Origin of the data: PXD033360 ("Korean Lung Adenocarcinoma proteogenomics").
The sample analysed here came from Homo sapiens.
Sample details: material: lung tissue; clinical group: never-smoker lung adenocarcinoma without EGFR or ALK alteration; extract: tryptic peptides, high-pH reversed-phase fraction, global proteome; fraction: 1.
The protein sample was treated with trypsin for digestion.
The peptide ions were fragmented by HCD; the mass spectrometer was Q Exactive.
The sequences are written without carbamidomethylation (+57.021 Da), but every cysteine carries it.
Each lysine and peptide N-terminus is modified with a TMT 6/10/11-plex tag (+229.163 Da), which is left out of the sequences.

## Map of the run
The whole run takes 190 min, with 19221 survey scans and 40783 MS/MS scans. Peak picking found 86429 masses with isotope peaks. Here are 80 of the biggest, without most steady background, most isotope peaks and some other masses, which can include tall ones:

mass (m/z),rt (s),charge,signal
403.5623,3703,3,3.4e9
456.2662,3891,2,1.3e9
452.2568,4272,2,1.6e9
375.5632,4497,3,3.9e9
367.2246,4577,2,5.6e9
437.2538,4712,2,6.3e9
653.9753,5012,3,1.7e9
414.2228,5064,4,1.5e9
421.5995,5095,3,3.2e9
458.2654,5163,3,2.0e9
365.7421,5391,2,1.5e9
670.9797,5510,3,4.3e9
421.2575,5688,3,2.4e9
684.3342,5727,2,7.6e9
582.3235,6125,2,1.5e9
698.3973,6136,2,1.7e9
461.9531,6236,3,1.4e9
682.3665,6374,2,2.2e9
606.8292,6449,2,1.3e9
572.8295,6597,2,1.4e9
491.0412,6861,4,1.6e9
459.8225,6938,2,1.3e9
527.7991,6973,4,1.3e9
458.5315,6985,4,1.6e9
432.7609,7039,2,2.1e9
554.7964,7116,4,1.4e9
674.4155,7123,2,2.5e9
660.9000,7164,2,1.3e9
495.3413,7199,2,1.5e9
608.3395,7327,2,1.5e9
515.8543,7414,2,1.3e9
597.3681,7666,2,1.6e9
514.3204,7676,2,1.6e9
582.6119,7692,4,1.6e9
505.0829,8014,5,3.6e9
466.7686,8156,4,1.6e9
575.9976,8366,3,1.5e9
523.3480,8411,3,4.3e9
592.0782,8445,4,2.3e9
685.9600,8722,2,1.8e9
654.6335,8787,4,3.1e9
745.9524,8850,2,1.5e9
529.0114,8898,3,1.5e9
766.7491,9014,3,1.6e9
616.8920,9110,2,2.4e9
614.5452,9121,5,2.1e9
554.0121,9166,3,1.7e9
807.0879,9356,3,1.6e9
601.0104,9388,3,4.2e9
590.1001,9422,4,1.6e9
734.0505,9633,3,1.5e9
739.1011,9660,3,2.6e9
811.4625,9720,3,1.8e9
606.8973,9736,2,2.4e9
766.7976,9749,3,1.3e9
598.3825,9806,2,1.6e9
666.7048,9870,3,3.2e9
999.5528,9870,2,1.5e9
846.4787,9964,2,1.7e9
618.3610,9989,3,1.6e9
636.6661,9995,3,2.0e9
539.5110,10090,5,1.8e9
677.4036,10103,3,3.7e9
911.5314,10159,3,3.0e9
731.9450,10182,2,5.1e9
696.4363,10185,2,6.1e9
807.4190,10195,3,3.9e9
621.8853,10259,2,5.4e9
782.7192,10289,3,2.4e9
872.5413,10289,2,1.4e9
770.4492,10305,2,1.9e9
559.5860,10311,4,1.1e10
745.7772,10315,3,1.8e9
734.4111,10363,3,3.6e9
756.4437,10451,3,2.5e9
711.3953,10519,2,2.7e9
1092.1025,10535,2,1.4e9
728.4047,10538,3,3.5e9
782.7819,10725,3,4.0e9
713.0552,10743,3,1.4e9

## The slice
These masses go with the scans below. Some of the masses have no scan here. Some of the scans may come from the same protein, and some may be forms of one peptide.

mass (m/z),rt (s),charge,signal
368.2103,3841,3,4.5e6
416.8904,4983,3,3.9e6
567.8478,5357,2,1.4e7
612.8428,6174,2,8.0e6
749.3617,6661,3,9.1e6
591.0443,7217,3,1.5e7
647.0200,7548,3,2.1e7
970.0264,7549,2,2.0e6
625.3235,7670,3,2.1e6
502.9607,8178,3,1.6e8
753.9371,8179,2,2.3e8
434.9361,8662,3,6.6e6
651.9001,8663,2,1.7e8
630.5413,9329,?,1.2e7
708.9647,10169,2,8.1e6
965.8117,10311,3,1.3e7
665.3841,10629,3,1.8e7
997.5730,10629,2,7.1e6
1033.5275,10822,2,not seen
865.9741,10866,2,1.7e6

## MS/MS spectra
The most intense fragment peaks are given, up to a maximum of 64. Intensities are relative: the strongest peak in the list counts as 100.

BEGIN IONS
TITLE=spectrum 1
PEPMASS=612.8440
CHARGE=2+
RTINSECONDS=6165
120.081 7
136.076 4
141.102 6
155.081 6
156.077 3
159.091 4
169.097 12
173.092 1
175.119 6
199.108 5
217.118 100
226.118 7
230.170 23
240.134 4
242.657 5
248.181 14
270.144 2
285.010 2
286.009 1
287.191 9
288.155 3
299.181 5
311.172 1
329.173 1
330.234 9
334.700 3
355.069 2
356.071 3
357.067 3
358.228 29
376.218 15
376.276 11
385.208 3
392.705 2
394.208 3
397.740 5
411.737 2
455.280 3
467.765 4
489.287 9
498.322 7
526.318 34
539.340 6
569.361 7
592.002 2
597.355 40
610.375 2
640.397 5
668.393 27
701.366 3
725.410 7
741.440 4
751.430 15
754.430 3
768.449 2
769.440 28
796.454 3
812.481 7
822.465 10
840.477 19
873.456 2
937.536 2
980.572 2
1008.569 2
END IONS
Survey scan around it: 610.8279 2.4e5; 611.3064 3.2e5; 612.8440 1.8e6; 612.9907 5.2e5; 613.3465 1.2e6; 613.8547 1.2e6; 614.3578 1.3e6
Explained peaks: 217.118 [y2 +PT], 288.155 [y3 +A], 385.208 [y4 +P], 287.191 [b1 +G], 358.228 [b2 +A], 455.280 [b3 +P], 526.318 [b4 +A], 597.355 [b5 +A], 668.393 [b6 +A], 769.440 [b7 +T], 840.477 [b8 +A], 937.536 [b9 +P], 1008.569 [b10 +A], 199.108 [y2-H2O], 270.144 [y3-H2O], 751.430 [b7-H2O], 822.465 [b8-H2O], 330.234 [a2], 498.322 [a4], 569.361 [a5], 640.397 [a6], 741.440 [a7], 812.481 [a8], 980.572 [a10], 141.102 [internal-AP-CO], 155.081 [internal-AT-H2O], 169.097 [internal-AP], 173.092 [internal-AT], 240.134 [internal-APA], 311.172 [internal-APAA], 230.170 [tag ion]
Possible sequences:
1) GAPAAATAPAPT (99%)

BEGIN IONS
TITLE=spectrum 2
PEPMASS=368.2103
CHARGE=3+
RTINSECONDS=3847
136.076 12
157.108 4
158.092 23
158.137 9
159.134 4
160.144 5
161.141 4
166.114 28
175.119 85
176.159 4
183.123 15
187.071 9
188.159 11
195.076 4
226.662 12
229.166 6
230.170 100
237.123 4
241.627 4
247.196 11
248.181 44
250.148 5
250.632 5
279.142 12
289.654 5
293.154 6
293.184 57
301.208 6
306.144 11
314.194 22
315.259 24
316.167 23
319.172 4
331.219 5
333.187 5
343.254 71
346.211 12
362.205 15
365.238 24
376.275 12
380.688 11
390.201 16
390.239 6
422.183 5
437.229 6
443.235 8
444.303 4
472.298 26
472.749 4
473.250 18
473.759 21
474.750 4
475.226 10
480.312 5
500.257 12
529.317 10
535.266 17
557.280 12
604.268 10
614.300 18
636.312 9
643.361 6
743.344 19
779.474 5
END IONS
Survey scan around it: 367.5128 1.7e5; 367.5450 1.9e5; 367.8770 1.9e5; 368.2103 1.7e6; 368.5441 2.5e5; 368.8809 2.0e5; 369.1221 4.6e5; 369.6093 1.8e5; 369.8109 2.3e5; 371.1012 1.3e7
Explained peaks: 175.119 [y1 +R], 331.219 [y2 +R], 166.114 [y2++], 316.167 [y6++], 380.688 [y7++ +E], 343.254 [b1 +L], 472.298 [b2 +E], 529.317 [b3 +G], 643.361 [b5 +GG], 157.108 [y1-H2O], 158.092 [y1-NH3], 314.194 [y2-NH3], 443.235 [y3-NH3], 500.257 [y4-NH3], 250.632 [y4-NH3++], 557.280 [y5-NH3], 279.142 [y5-NH3++], 614.300 [y6-NH3], 743.344 [y7-NH3], 315.259 [a1], 444.303 [a2], 362.205 [precursor-H2O+++], 187.071 [internal-EG], 230.170 [tag ion]
Possible sequences:
1) LEGGGERR (99%)

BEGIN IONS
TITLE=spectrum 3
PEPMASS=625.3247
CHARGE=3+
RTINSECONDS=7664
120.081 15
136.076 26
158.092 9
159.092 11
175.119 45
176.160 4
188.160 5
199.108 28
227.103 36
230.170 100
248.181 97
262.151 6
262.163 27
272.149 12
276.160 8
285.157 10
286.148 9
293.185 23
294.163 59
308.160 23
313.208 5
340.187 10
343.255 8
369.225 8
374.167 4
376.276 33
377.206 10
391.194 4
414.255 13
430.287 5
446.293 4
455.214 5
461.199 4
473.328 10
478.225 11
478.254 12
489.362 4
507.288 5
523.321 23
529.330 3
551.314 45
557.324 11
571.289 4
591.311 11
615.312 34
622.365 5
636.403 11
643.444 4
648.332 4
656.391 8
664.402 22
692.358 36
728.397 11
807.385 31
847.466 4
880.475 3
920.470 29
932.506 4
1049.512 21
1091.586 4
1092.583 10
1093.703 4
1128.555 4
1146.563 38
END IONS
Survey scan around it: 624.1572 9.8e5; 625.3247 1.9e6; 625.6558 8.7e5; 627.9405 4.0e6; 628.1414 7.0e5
Explained peaks: 175.119 [y1 +R], 391.194 [y3 +SE], 478.225 [y4 +S], 591.311 [y5 +L], 692.358 [y6 +T], 807.385 [y7 +D], 920.470 [y8 +L], 1049.512 [y9 +E], 1146.563 [y10 +P], 377.206 [b1 +M(ox)], 478.254 [b2 +T], 615.312 [b3 +H], 308.160 [b3++], 728.397 [b4 +L], 158.092 [y1-NH3], 286.148 [y2-H2O], 374.167 [y3-NH3], 461.199 [y4-NH3], 1128.555 [y10-H2O], 414.255 [b2-CH4SO], 551.314 [b3-CH4SO], 664.402 [b4-CH4SO], 340.187 [internal-LPE], 455.214 [internal-PELD], 230.170 [tag ion]
Possible sequences:
1) M(ox)THLPELDTLSSER (99%)

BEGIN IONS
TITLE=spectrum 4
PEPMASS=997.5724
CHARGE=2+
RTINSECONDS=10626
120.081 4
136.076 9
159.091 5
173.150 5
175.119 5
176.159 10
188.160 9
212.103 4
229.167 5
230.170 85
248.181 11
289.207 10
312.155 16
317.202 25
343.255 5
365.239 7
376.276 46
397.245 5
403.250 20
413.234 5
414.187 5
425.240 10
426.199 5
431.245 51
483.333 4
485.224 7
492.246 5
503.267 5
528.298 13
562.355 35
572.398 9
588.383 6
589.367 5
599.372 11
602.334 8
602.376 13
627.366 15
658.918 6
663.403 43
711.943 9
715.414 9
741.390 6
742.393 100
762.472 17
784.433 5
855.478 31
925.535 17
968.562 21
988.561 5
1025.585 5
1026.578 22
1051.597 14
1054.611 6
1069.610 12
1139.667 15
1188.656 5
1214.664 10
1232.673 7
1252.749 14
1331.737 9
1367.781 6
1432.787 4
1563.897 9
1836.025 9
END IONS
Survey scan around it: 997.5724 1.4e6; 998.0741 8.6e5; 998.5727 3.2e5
Explained peaks: 376.276 [y1 +K], 562.355 [y2 +W], 663.403 [y3 +T], 762.472 [y4 +V], 925.535 [y5 +Y], 1026.578 [y6 +T], 1139.667 [y7 +L], 1252.749 [y8 +I], 1367.781 [y9 +D], 1563.897 [y11 +PV], 317.202 [b1 +S], 431.245 [b2 +N], 528.298 [b3 +P], 627.366 [b4 +V], 742.393 [b5 +D], 855.478 [b6 +I], 968.562 [b7 +L], 1069.610 [b8 +T], 1232.673 [b9 +Y], 1331.737 [b10 +V], 1432.787 [b11 +T], 413.234 [b2-H2O], 1051.597 [b8-H2O], 1214.664 [b9-H2O], 289.207 [a1], 403.250 [a2], 599.372 [a4], 988.561 [precursor-H2O++], 212.103 [internal-NP], 312.155 [internal-PVD], 425.240 [internal-PVDI], 426.199 [internal-NPVD], 136.076 [immonium Y], 159.091 [immonium W], 230.170 [tag ion]
Possible sequences:
1) SNPVDILTYVTWK (99%)

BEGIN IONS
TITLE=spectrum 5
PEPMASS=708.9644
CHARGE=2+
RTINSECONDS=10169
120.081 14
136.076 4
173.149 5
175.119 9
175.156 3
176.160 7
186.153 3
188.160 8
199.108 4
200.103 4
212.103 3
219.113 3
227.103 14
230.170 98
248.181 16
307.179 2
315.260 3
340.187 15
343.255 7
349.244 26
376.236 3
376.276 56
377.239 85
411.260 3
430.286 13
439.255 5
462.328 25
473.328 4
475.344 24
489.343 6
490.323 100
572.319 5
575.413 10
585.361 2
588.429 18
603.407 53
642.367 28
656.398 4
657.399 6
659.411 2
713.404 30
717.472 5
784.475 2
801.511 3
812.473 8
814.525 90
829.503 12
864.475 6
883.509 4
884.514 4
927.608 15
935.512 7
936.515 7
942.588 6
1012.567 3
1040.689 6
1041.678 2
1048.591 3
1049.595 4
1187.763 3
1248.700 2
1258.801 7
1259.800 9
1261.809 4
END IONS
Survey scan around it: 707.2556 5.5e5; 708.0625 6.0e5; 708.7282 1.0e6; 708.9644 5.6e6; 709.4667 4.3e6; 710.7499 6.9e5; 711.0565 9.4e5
Explained peaks: 376.276 [y1 +K], 475.344 [y2 +V], 588.429 [y3 +I], 717.472 [y4 +Q(deam)], 814.525 [y5 +P], 927.608 [y6 +I], 1040.689 [y7 +I], 377.239 [b1 +F], 490.323 [b2 +I], 603.407 [b3 +I], 829.503 [b5 +PQ(deam)], 942.588 [b6 +I], 812.473 [b5-NH3], 349.244 [a1], 462.328 [a2], 575.413 [a3], 801.511 [a5], 199.108 [internal-PQ(deam)-CO], 227.103 [internal-PQ(deam)], 340.187 [internal-IPQ(deam)], 439.255 [internal-PQ(deam)IV], 120.081 [immonium F], 230.170 [tag ion]
Possible sequences:
1) FIIPQ(deam)IVK (99%)

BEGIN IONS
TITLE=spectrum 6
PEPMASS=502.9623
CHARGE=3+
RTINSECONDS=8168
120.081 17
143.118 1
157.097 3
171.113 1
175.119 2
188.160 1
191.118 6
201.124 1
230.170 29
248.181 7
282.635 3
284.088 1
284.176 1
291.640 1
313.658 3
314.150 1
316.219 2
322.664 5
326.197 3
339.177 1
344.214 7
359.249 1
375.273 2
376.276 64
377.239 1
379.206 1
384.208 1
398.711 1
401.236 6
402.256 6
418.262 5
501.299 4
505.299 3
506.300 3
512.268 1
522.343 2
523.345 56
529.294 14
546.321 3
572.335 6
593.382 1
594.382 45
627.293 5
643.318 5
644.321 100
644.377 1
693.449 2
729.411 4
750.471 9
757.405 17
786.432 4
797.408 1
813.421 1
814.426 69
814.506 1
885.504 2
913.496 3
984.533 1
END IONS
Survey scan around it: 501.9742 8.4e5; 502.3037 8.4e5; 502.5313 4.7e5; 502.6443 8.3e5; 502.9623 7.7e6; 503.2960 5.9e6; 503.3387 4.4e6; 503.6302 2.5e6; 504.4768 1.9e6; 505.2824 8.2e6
Explained peaks: 376.276 [y1 +K], 523.345 [y2 +F], 594.382 [y3 +A], 693.449 [y4 +V], 750.471 [y5 +G], 344.214 [b1 +N], 401.236 [b2 +G], 529.294 [b3 +Q], 644.321 [b4 +D], 757.405 [b5 +L], 814.426 [b6 +G], 913.496 [b7 +V], 984.533 [b8 +A], 359.249 [y1-NH3], 384.208 [b2-NH3], 512.268 [b3-NH3], 627.293 [b4-NH3], 797.408 [b6-NH3], 316.219 [a1], 501.299 [a3], 729.411 [a5], 786.432 [a6], 885.504 [a7], 143.118 [internal-LG-CO], 157.097 [internal-GV], 171.113 [internal-LG], 120.081 [immonium F], 230.170 [tag ion]
Possible sequences:
1) NGQDLGVAFK (99%)

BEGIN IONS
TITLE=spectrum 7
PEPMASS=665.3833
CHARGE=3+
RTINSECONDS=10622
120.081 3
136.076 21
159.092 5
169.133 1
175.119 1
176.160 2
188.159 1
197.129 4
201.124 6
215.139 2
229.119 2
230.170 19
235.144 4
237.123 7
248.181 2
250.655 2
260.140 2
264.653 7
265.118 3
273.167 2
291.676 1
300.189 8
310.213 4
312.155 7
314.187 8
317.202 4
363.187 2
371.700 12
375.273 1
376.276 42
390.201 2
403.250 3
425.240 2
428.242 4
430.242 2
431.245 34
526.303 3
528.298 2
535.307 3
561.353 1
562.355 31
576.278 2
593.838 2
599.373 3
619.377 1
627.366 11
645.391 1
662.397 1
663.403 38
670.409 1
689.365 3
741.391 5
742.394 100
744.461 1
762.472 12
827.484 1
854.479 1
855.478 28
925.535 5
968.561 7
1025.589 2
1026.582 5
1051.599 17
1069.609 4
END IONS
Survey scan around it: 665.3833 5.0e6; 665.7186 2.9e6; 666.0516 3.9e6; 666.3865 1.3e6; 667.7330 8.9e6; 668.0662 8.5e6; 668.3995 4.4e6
The same neutral mass as scan 4, at another charge and at about the same time. Recurring here: scan 4's b7, b8, y1, y2, y3, y4, y5 and y6.
Explained peaks: 376.276 [y1 +K], 562.355 [y2 +W], 663.403 [y3 +T], 762.472 [y4 +V], 925.535 [y5 +Y], 1026.582 [y6 +T], 317.202 [b1 +S], 431.245 [b2 +N], 528.298 [b3 +P], 627.366 [b4 +V], 742.394 [b5 +D], 855.478 [b6 +I], 968.561 [b7 +L], 1069.609 [b8 +T], 273.167 [y2-NH3++], 645.391 [y3-H2O], 744.461 [y4-H2O], 1051.599 [b8-H2O], 403.250 [a2], 599.373 [a4], 827.484 [a6], 169.133 [internal-PV-CO], 197.129 [internal-PV], 201.124 [internal-VT], 215.139 [internal-LT], 229.119 [internal-DI], 237.123 [internal-TY-CO], 265.118 [internal-TY], 312.155 [internal-PVD], 425.240 [internal-PVDI], 136.076 [immonium Y], 159.092 [immonium W], 230.170 [tag ion]
Possible sequences:
1) SNPVDILTYVTWK (99%)

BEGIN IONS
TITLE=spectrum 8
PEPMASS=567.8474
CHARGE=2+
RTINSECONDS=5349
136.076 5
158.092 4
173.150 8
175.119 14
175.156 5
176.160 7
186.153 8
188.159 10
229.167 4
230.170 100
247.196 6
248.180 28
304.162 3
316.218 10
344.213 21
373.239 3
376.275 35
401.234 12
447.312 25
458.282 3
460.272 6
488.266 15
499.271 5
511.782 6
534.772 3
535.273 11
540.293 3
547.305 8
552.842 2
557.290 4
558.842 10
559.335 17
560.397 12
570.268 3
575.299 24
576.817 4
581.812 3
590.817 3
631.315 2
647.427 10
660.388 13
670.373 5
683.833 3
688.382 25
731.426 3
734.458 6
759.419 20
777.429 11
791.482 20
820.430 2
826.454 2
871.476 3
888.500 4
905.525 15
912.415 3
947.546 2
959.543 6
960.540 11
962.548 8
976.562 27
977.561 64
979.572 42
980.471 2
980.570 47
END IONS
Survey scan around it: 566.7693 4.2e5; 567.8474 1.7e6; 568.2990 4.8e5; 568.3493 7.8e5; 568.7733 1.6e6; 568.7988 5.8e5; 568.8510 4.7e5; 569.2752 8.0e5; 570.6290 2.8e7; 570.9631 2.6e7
Explained peaks: 376.275 [y1 +K], 447.312 [y2 +A], 560.397 [y3 +L], 647.427 [y4 +S], 734.458 [y5 +S], 791.482 [y6 +G], 344.213 [b1 +N], 401.234 [b2 +G], 488.266 [b3 +S], 575.299 [b4 +S], 688.382 [b5 +L], 759.419 [b6 +A], 557.290 [b4-H2O], 670.373 [b5-H2O], 316.218 [a1], 373.239 [a2], 460.272 [a3], 547.305 [a4], 660.388 [a5], 731.426 [a6], 558.842 [precursor-H2O++], 559.335 [precursor-NH3++], 230.170 [tag ion]
Possible sequences:
1) NGSSLAK (99%)

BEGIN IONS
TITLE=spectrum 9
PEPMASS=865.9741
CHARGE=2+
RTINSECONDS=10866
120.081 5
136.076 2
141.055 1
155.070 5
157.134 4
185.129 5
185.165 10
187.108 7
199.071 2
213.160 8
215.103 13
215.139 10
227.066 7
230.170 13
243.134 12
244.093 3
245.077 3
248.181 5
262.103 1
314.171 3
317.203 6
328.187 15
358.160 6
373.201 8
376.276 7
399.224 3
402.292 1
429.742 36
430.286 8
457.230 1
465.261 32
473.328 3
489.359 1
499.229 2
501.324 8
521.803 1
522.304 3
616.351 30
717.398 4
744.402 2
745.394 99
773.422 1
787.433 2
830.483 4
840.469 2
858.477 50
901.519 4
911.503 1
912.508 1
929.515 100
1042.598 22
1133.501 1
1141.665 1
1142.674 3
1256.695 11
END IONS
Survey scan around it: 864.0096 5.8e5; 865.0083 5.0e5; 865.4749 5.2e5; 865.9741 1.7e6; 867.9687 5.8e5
Explained peaks: 317.203 [b1 +S], 430.286 [b2 +L], 501.324 [b3 +A], 616.351 [b4 +D], 745.394 [b5 +E], 858.477 [b6 +L], 929.515 [b7 +A], 1042.598 [b8 +L], 1141.665 [b9 +V], 1256.695 [b10 +D], 245.077 [y2-H2O], 358.160 [y3-H2O], 457.230 [y4-H2O], 840.469 [b6-H2O], 911.503 [b7-H2O], 402.292 [a2], 473.328 [a3], 717.398 [a5], 830.483 [a6], 901.519 [a7], 157.134 [internal-LA-CO], 185.129 [internal-LA], 185.165 [internal-LV-CO], 187.108 [internal-VD-CO], 213.160 [internal-LV], 215.103 [internal-VD], 215.139 [internal-EL-CO], 243.134 [internal-EL], 314.171 [internal-ELA], 328.187 [internal-LVD], 399.224 [internal-ALVD], 230.170 [tag ion]
Possible sequences:
1) SLADELALVDVLED (90%)

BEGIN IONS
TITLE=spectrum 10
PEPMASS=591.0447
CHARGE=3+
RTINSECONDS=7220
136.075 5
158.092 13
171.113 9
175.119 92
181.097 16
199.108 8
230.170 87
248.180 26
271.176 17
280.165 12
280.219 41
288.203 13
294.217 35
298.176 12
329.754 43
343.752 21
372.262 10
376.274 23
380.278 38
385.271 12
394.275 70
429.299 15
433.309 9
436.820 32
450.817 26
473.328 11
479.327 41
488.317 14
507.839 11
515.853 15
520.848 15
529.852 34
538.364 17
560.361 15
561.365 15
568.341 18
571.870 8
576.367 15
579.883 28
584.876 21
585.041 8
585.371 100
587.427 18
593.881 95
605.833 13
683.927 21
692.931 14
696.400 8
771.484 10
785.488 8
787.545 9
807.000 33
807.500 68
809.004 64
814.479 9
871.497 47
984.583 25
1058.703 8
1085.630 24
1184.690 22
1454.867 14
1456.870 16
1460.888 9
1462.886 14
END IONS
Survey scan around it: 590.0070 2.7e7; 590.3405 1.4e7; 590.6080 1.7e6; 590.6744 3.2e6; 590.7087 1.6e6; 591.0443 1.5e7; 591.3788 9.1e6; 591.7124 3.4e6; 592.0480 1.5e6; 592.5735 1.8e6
Explained peaks: 175.119 [y1 +R], 288.203 [y2 +L], 488.317 [y4 +TV], 585.371 [y5 +P], 814.479 [y7 +TQ], 871.497 [y8 +G], 984.583 [y9 +L], 1085.630 [y10 +T], 1184.690 [y11 +V], 587.427 [b1 +K], 294.217 [b1++], 343.752 [b2++ +V], 787.545 [b3 +T], 394.275 [b3++], 450.817 [b4++ +L], 479.327 [b5++ +G], 1058.703 [b6 +T], 529.852 [b6++], 593.881 [b7++ +Q], 692.931 [b9++ +PT], 158.092 [y1-NH3], 271.176 [y2-NH3], 568.341 [y5-NH3], 696.400 [y6-NH3], 385.271 [b3-H2O++], 520.848 [b6-H2O++], 584.876 [b7-H2O++], 683.927 [b9-H2O++], 585.041 [precursor-H2O+++], 171.113 [internal-LG], 181.097 [internal-PT-H2O], 199.108 [internal-PT], 280.165 [internal-PTV-H2O], 298.176 [internal-PTV], 230.170 [tag ion]
Possible sequences:
1) KVTLGTQPTVLR (99%)

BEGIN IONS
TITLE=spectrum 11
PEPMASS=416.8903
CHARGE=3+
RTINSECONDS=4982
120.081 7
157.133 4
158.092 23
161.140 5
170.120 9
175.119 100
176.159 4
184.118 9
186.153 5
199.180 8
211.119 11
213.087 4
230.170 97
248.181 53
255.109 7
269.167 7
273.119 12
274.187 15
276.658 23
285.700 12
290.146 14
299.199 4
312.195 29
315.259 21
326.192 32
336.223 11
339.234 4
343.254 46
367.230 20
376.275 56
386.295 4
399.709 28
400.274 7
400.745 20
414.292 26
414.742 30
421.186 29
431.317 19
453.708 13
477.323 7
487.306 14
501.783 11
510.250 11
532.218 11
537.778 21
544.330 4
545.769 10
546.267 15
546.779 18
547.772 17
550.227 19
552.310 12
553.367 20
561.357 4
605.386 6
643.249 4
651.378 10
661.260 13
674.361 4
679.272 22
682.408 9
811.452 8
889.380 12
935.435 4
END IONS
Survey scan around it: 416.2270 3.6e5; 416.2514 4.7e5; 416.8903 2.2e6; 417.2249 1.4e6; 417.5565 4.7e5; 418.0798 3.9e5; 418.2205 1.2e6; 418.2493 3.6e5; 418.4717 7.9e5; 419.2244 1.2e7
Explained peaks: 175.119 [y1 +R], 290.146 [y2 +D], 421.186 [y3 +M], 550.227 [y4 +E], 679.272 [y5 +E], 453.708 [y7++ +AR], 343.254 [b1 +L], 414.292 [b2 +A], 285.700 [b3++ +R], 414.742 [b5++ +EE], 537.778 [b7++ +MD], 158.092 [y1-NH3], 273.119 [y2-NH3], 532.218 [y4-H2O], 661.260 [y5-H2O], 889.380 [y7-NH3], 553.367 [b3-NH3], 682.408 [b4-NH3], 811.452 [b5-NH3], 315.259 [a1], 386.295 [a2], 230.170 [tag ion]
Possible sequences:
1) LAREEMDR (99%)

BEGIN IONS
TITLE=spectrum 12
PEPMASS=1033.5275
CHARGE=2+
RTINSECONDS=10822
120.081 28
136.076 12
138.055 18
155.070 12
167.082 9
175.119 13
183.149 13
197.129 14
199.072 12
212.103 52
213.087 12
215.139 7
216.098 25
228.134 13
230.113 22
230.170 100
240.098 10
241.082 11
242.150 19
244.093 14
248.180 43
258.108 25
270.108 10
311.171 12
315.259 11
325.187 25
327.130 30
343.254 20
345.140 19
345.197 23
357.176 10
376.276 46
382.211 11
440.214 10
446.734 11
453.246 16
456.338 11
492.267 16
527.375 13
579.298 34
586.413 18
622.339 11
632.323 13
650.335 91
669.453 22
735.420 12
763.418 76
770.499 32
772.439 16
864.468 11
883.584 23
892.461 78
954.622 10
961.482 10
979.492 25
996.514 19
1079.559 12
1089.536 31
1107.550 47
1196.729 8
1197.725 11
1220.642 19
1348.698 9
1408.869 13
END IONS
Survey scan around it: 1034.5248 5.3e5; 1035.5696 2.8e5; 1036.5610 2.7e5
Explained peaks: -
Possible sequences: none found

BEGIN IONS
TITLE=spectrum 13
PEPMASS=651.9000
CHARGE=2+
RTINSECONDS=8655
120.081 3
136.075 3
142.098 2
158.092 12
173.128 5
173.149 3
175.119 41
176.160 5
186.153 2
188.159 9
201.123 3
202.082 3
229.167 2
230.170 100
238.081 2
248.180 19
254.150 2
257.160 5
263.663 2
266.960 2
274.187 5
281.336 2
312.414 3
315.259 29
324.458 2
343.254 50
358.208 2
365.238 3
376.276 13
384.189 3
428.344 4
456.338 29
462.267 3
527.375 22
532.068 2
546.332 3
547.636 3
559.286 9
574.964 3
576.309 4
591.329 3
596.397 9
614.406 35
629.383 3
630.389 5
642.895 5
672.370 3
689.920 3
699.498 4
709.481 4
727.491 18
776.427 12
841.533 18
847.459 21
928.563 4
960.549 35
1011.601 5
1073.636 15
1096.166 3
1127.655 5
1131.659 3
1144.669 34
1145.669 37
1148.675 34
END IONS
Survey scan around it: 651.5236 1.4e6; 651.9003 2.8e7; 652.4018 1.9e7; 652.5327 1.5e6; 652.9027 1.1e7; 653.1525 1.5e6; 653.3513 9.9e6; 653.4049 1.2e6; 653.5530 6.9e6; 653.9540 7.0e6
Explained peaks: 175.119 [y1 +R], 274.187 [y2 +V], 462.267 [y4 +ST], 576.309 [y5 +N], 776.427 [y7 +SI], 847.459 [y8 +A], 960.549 [y9 +L], 343.254 [b1 +L], 456.338 [b2 +L], 527.375 [b3 +A], 614.406 [b4 +S], 727.491 [b5 +I], 841.533 [b6 +N], 928.563 [b7 +S], 158.092 [y1-NH3], 257.160 [y2-NH3], 358.208 [y3-NH3], 559.286 [y5-NH3], 672.370 [y6-NH3], 596.397 [b4-H2O], 709.481 [b5-H2O], 1011.601 [b8-H2O], 315.259 [a1], 428.344 [a2], 699.498 [a5], 642.895 [precursor-H2O++], 173.128 [internal-SI-CO], 201.123 [internal-SI], 202.082 [internal-NS], 230.170 [tag ion]
Possible sequences:
1) LLASINSTVR (99%)

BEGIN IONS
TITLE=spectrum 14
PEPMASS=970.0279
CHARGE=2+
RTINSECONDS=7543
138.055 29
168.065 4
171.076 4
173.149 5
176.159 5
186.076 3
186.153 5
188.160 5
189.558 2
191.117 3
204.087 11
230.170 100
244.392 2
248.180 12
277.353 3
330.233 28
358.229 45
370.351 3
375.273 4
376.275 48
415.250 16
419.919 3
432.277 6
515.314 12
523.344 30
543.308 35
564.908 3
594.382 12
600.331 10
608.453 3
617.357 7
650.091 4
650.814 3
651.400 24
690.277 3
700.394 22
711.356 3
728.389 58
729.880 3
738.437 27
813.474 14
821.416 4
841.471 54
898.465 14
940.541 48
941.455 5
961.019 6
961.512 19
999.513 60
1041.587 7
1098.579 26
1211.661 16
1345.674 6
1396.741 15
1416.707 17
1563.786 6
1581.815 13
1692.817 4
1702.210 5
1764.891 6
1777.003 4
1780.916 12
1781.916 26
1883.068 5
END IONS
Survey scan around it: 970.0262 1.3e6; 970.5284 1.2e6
Explained peaks: 376.275 [y1 +K], 523.344 [y2 +F], 594.382 [y3 +A], 651.400 [y4 +G], 738.437 [y5 +S], 898.465 [y6 +C], 999.513 [y7 +T], 1098.579 [y8 +V], 1211.661 [y9 +L], 1396.741 [y11 +GQ], 1581.815 [y13 +GQ], 358.229 [b1 +Q], 415.250 [b2 +G], 543.308 [b3 +Q], 600.331 [b4 +G], 728.389 [b5 +Q], 841.471 [b6 +L], 940.541 [b7 +V], 1041.587 [b8 +T], 1345.674 [b11 +CSG], 1416.707 [b12 +A], 1563.786 [b13 +F], 711.356 [b5-NH3], 330.233 [a1], 515.314 [a3], 700.394 [a5], 813.474 [a6], 961.019 [precursor-H2O++], 961.512 [precursor-NH3++], 230.170 [tag ion]
Possible sequences:
1) QGQGQLVTCSGAFK (99%)

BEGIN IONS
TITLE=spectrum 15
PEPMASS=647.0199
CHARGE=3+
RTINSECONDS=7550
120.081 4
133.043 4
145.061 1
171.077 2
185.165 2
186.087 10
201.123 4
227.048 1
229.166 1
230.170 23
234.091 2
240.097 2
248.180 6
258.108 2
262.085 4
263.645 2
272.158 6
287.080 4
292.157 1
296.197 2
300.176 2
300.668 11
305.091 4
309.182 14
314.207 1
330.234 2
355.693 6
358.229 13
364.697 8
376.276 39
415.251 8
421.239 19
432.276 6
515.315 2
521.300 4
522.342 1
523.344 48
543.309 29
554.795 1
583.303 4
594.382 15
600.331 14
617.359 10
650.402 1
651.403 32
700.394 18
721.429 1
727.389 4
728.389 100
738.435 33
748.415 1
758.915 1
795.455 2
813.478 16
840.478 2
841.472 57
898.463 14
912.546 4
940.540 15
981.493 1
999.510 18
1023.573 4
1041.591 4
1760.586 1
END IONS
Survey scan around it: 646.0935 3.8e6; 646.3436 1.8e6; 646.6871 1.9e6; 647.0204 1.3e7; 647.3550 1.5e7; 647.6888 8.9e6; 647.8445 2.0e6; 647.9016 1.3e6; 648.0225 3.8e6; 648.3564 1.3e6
Same neutral mass as scan 14, in a different charge state and at about the same time. Shared peaks include that scan's b8, y1, y2, y3, y4, y5, y6 and y7.
Explained peaks: 376.276 [y1 +K], 523.344 [y2 +F], 594.382 [y3 +A], 651.403 [y4 +G], 738.435 [y5 +S], 898.463 [y6 +C], 999.510 [y7 +T], 358.229 [b1 +Q], 415.251 [b2 +G], 543.309 [b3 +Q], 600.331 [b4 +G], 728.389 [b5 +Q], 841.472 [b6 +L], 940.540 [b7 +V], 1041.591 [b8 +T], 583.303 [b4-NH3], 1023.573 [b8-H2O], 330.234 [a1], 515.315 [a3], 700.394 [a5], 813.478 [a6], 912.546 [a7], 145.061 [internal-SG], 186.087 [internal-GQ], 201.123 [internal-VT], 234.091 [internal-TC-CO], 262.085 [internal-TC], 287.080 [internal-CSG-H2O], 296.197 [internal-LVT-H2O], 305.091 [internal-CSG], 314.207 [internal-LVT], 120.081 [immonium F], 133.043 [immonium C(cam)], 230.170 [tag ion]
Possible sequences:
1) QGQGQLVTCSGAFK (99%)

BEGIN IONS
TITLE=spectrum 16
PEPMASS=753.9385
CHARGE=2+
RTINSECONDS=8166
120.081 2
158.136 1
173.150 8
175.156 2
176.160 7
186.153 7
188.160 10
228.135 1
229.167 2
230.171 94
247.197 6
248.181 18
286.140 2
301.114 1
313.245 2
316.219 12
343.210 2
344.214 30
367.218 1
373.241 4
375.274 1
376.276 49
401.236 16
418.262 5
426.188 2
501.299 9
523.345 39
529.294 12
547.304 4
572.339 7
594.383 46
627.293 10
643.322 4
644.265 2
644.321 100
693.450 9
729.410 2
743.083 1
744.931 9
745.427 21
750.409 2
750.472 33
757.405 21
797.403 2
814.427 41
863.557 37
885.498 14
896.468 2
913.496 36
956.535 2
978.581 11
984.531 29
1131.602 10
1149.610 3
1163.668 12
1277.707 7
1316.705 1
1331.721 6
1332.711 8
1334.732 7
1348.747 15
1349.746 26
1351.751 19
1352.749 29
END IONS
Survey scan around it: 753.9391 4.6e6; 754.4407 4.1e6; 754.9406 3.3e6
The same neutral mass as scan 6, at another charge and at about the same time. Shared peaks include scan 6's b6, b7, b8, y1, y2, y3, y4 and y5.
Explained peaks: 376.276 [y1 +K], 523.345 [y2 +F], 594.383 [y3 +A], 693.450 [y4 +V], 750.472 [y5 +G], 863.557 [y6 +L], 978.581 [y7 +D], 1163.668 [y9 +GQ], 344.214 [b1 +N], 401.236 [b2 +G], 529.294 [b3 +Q], 644.321 [b4 +D], 757.405 [b5 +L], 814.427 [b6 +G], 913.496 [b7 +V], 984.531 [b8 +A], 1131.602 [b9 +F], 627.293 [b4-NH3], 797.403 [b6-NH3], 896.468 [b7-NH3], 316.219 [a1], 373.241 [a2], 501.299 [a3], 729.410 [a5], 885.498 [a7], 956.535 [a8], 744.931 [precursor-H2O++], 745.427 [precursor-NH3++], 228.135 [internal-GVA], 286.140 [internal-DLG], 301.114 [internal-GQD], 120.081 [immonium F], 230.171 [tag ion]
Possible sequences:
1) NGQDLGVAFK (99%)

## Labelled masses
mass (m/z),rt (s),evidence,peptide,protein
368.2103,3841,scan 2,LEGGGERR,H1-10
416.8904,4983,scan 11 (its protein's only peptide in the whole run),LAREEMDR,COASY (rests on one peptide)
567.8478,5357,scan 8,NGSSLAK,H1-10
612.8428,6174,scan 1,GAPAAATAPAPT,H1-10
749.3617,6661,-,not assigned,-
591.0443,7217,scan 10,KVTLGTQPTVLR,DDB1
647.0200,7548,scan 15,QGQGQLVTCSGAFK,DDB1
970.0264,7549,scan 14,QGQGQLVTCSGAFK,DDB1
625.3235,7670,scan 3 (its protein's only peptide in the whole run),M(ox)THLPELDTLSSER,SEC24B (rests on one peptide)
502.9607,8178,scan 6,NGQDLGVAFK,HNRNPU
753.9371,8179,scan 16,NGQDLGVAFK,HNRNPU
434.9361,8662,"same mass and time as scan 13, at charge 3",LLASINSTVR,DDB1
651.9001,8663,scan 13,LLASINSTVR,DDB1
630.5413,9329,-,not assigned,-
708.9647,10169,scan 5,FIIPQ(deam)IVK,LDHB
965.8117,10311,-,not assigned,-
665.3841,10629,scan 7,SNPVDILTYVTWK,LDHB
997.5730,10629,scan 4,SNPVDILTYVTWK,LDHB
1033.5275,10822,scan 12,not assigned,-
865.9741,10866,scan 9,SLADELALVDVLED,LDHB

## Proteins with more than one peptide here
- Scans 1, 2 and 8: 3 peptides of Histone H1.10 (H1-10, Q92522). These scans cover residues 63-69 and 121-140 of its 213 residues.
- Scans 4, 5, 7 and 9: 3 peptides of L-lactate dehydrogenase B chain (LDHB, P07195). These scans cover residues 44-57, 120-127 and 138-150 of its 334 residues.
- Scans 10, 13, 14 and 15: 3 peptides of DNA damage-binding protein 1 (DDB1, Q16531). These scans cover residues 370-383, 628-639 and 880-889 of its 1140 residues.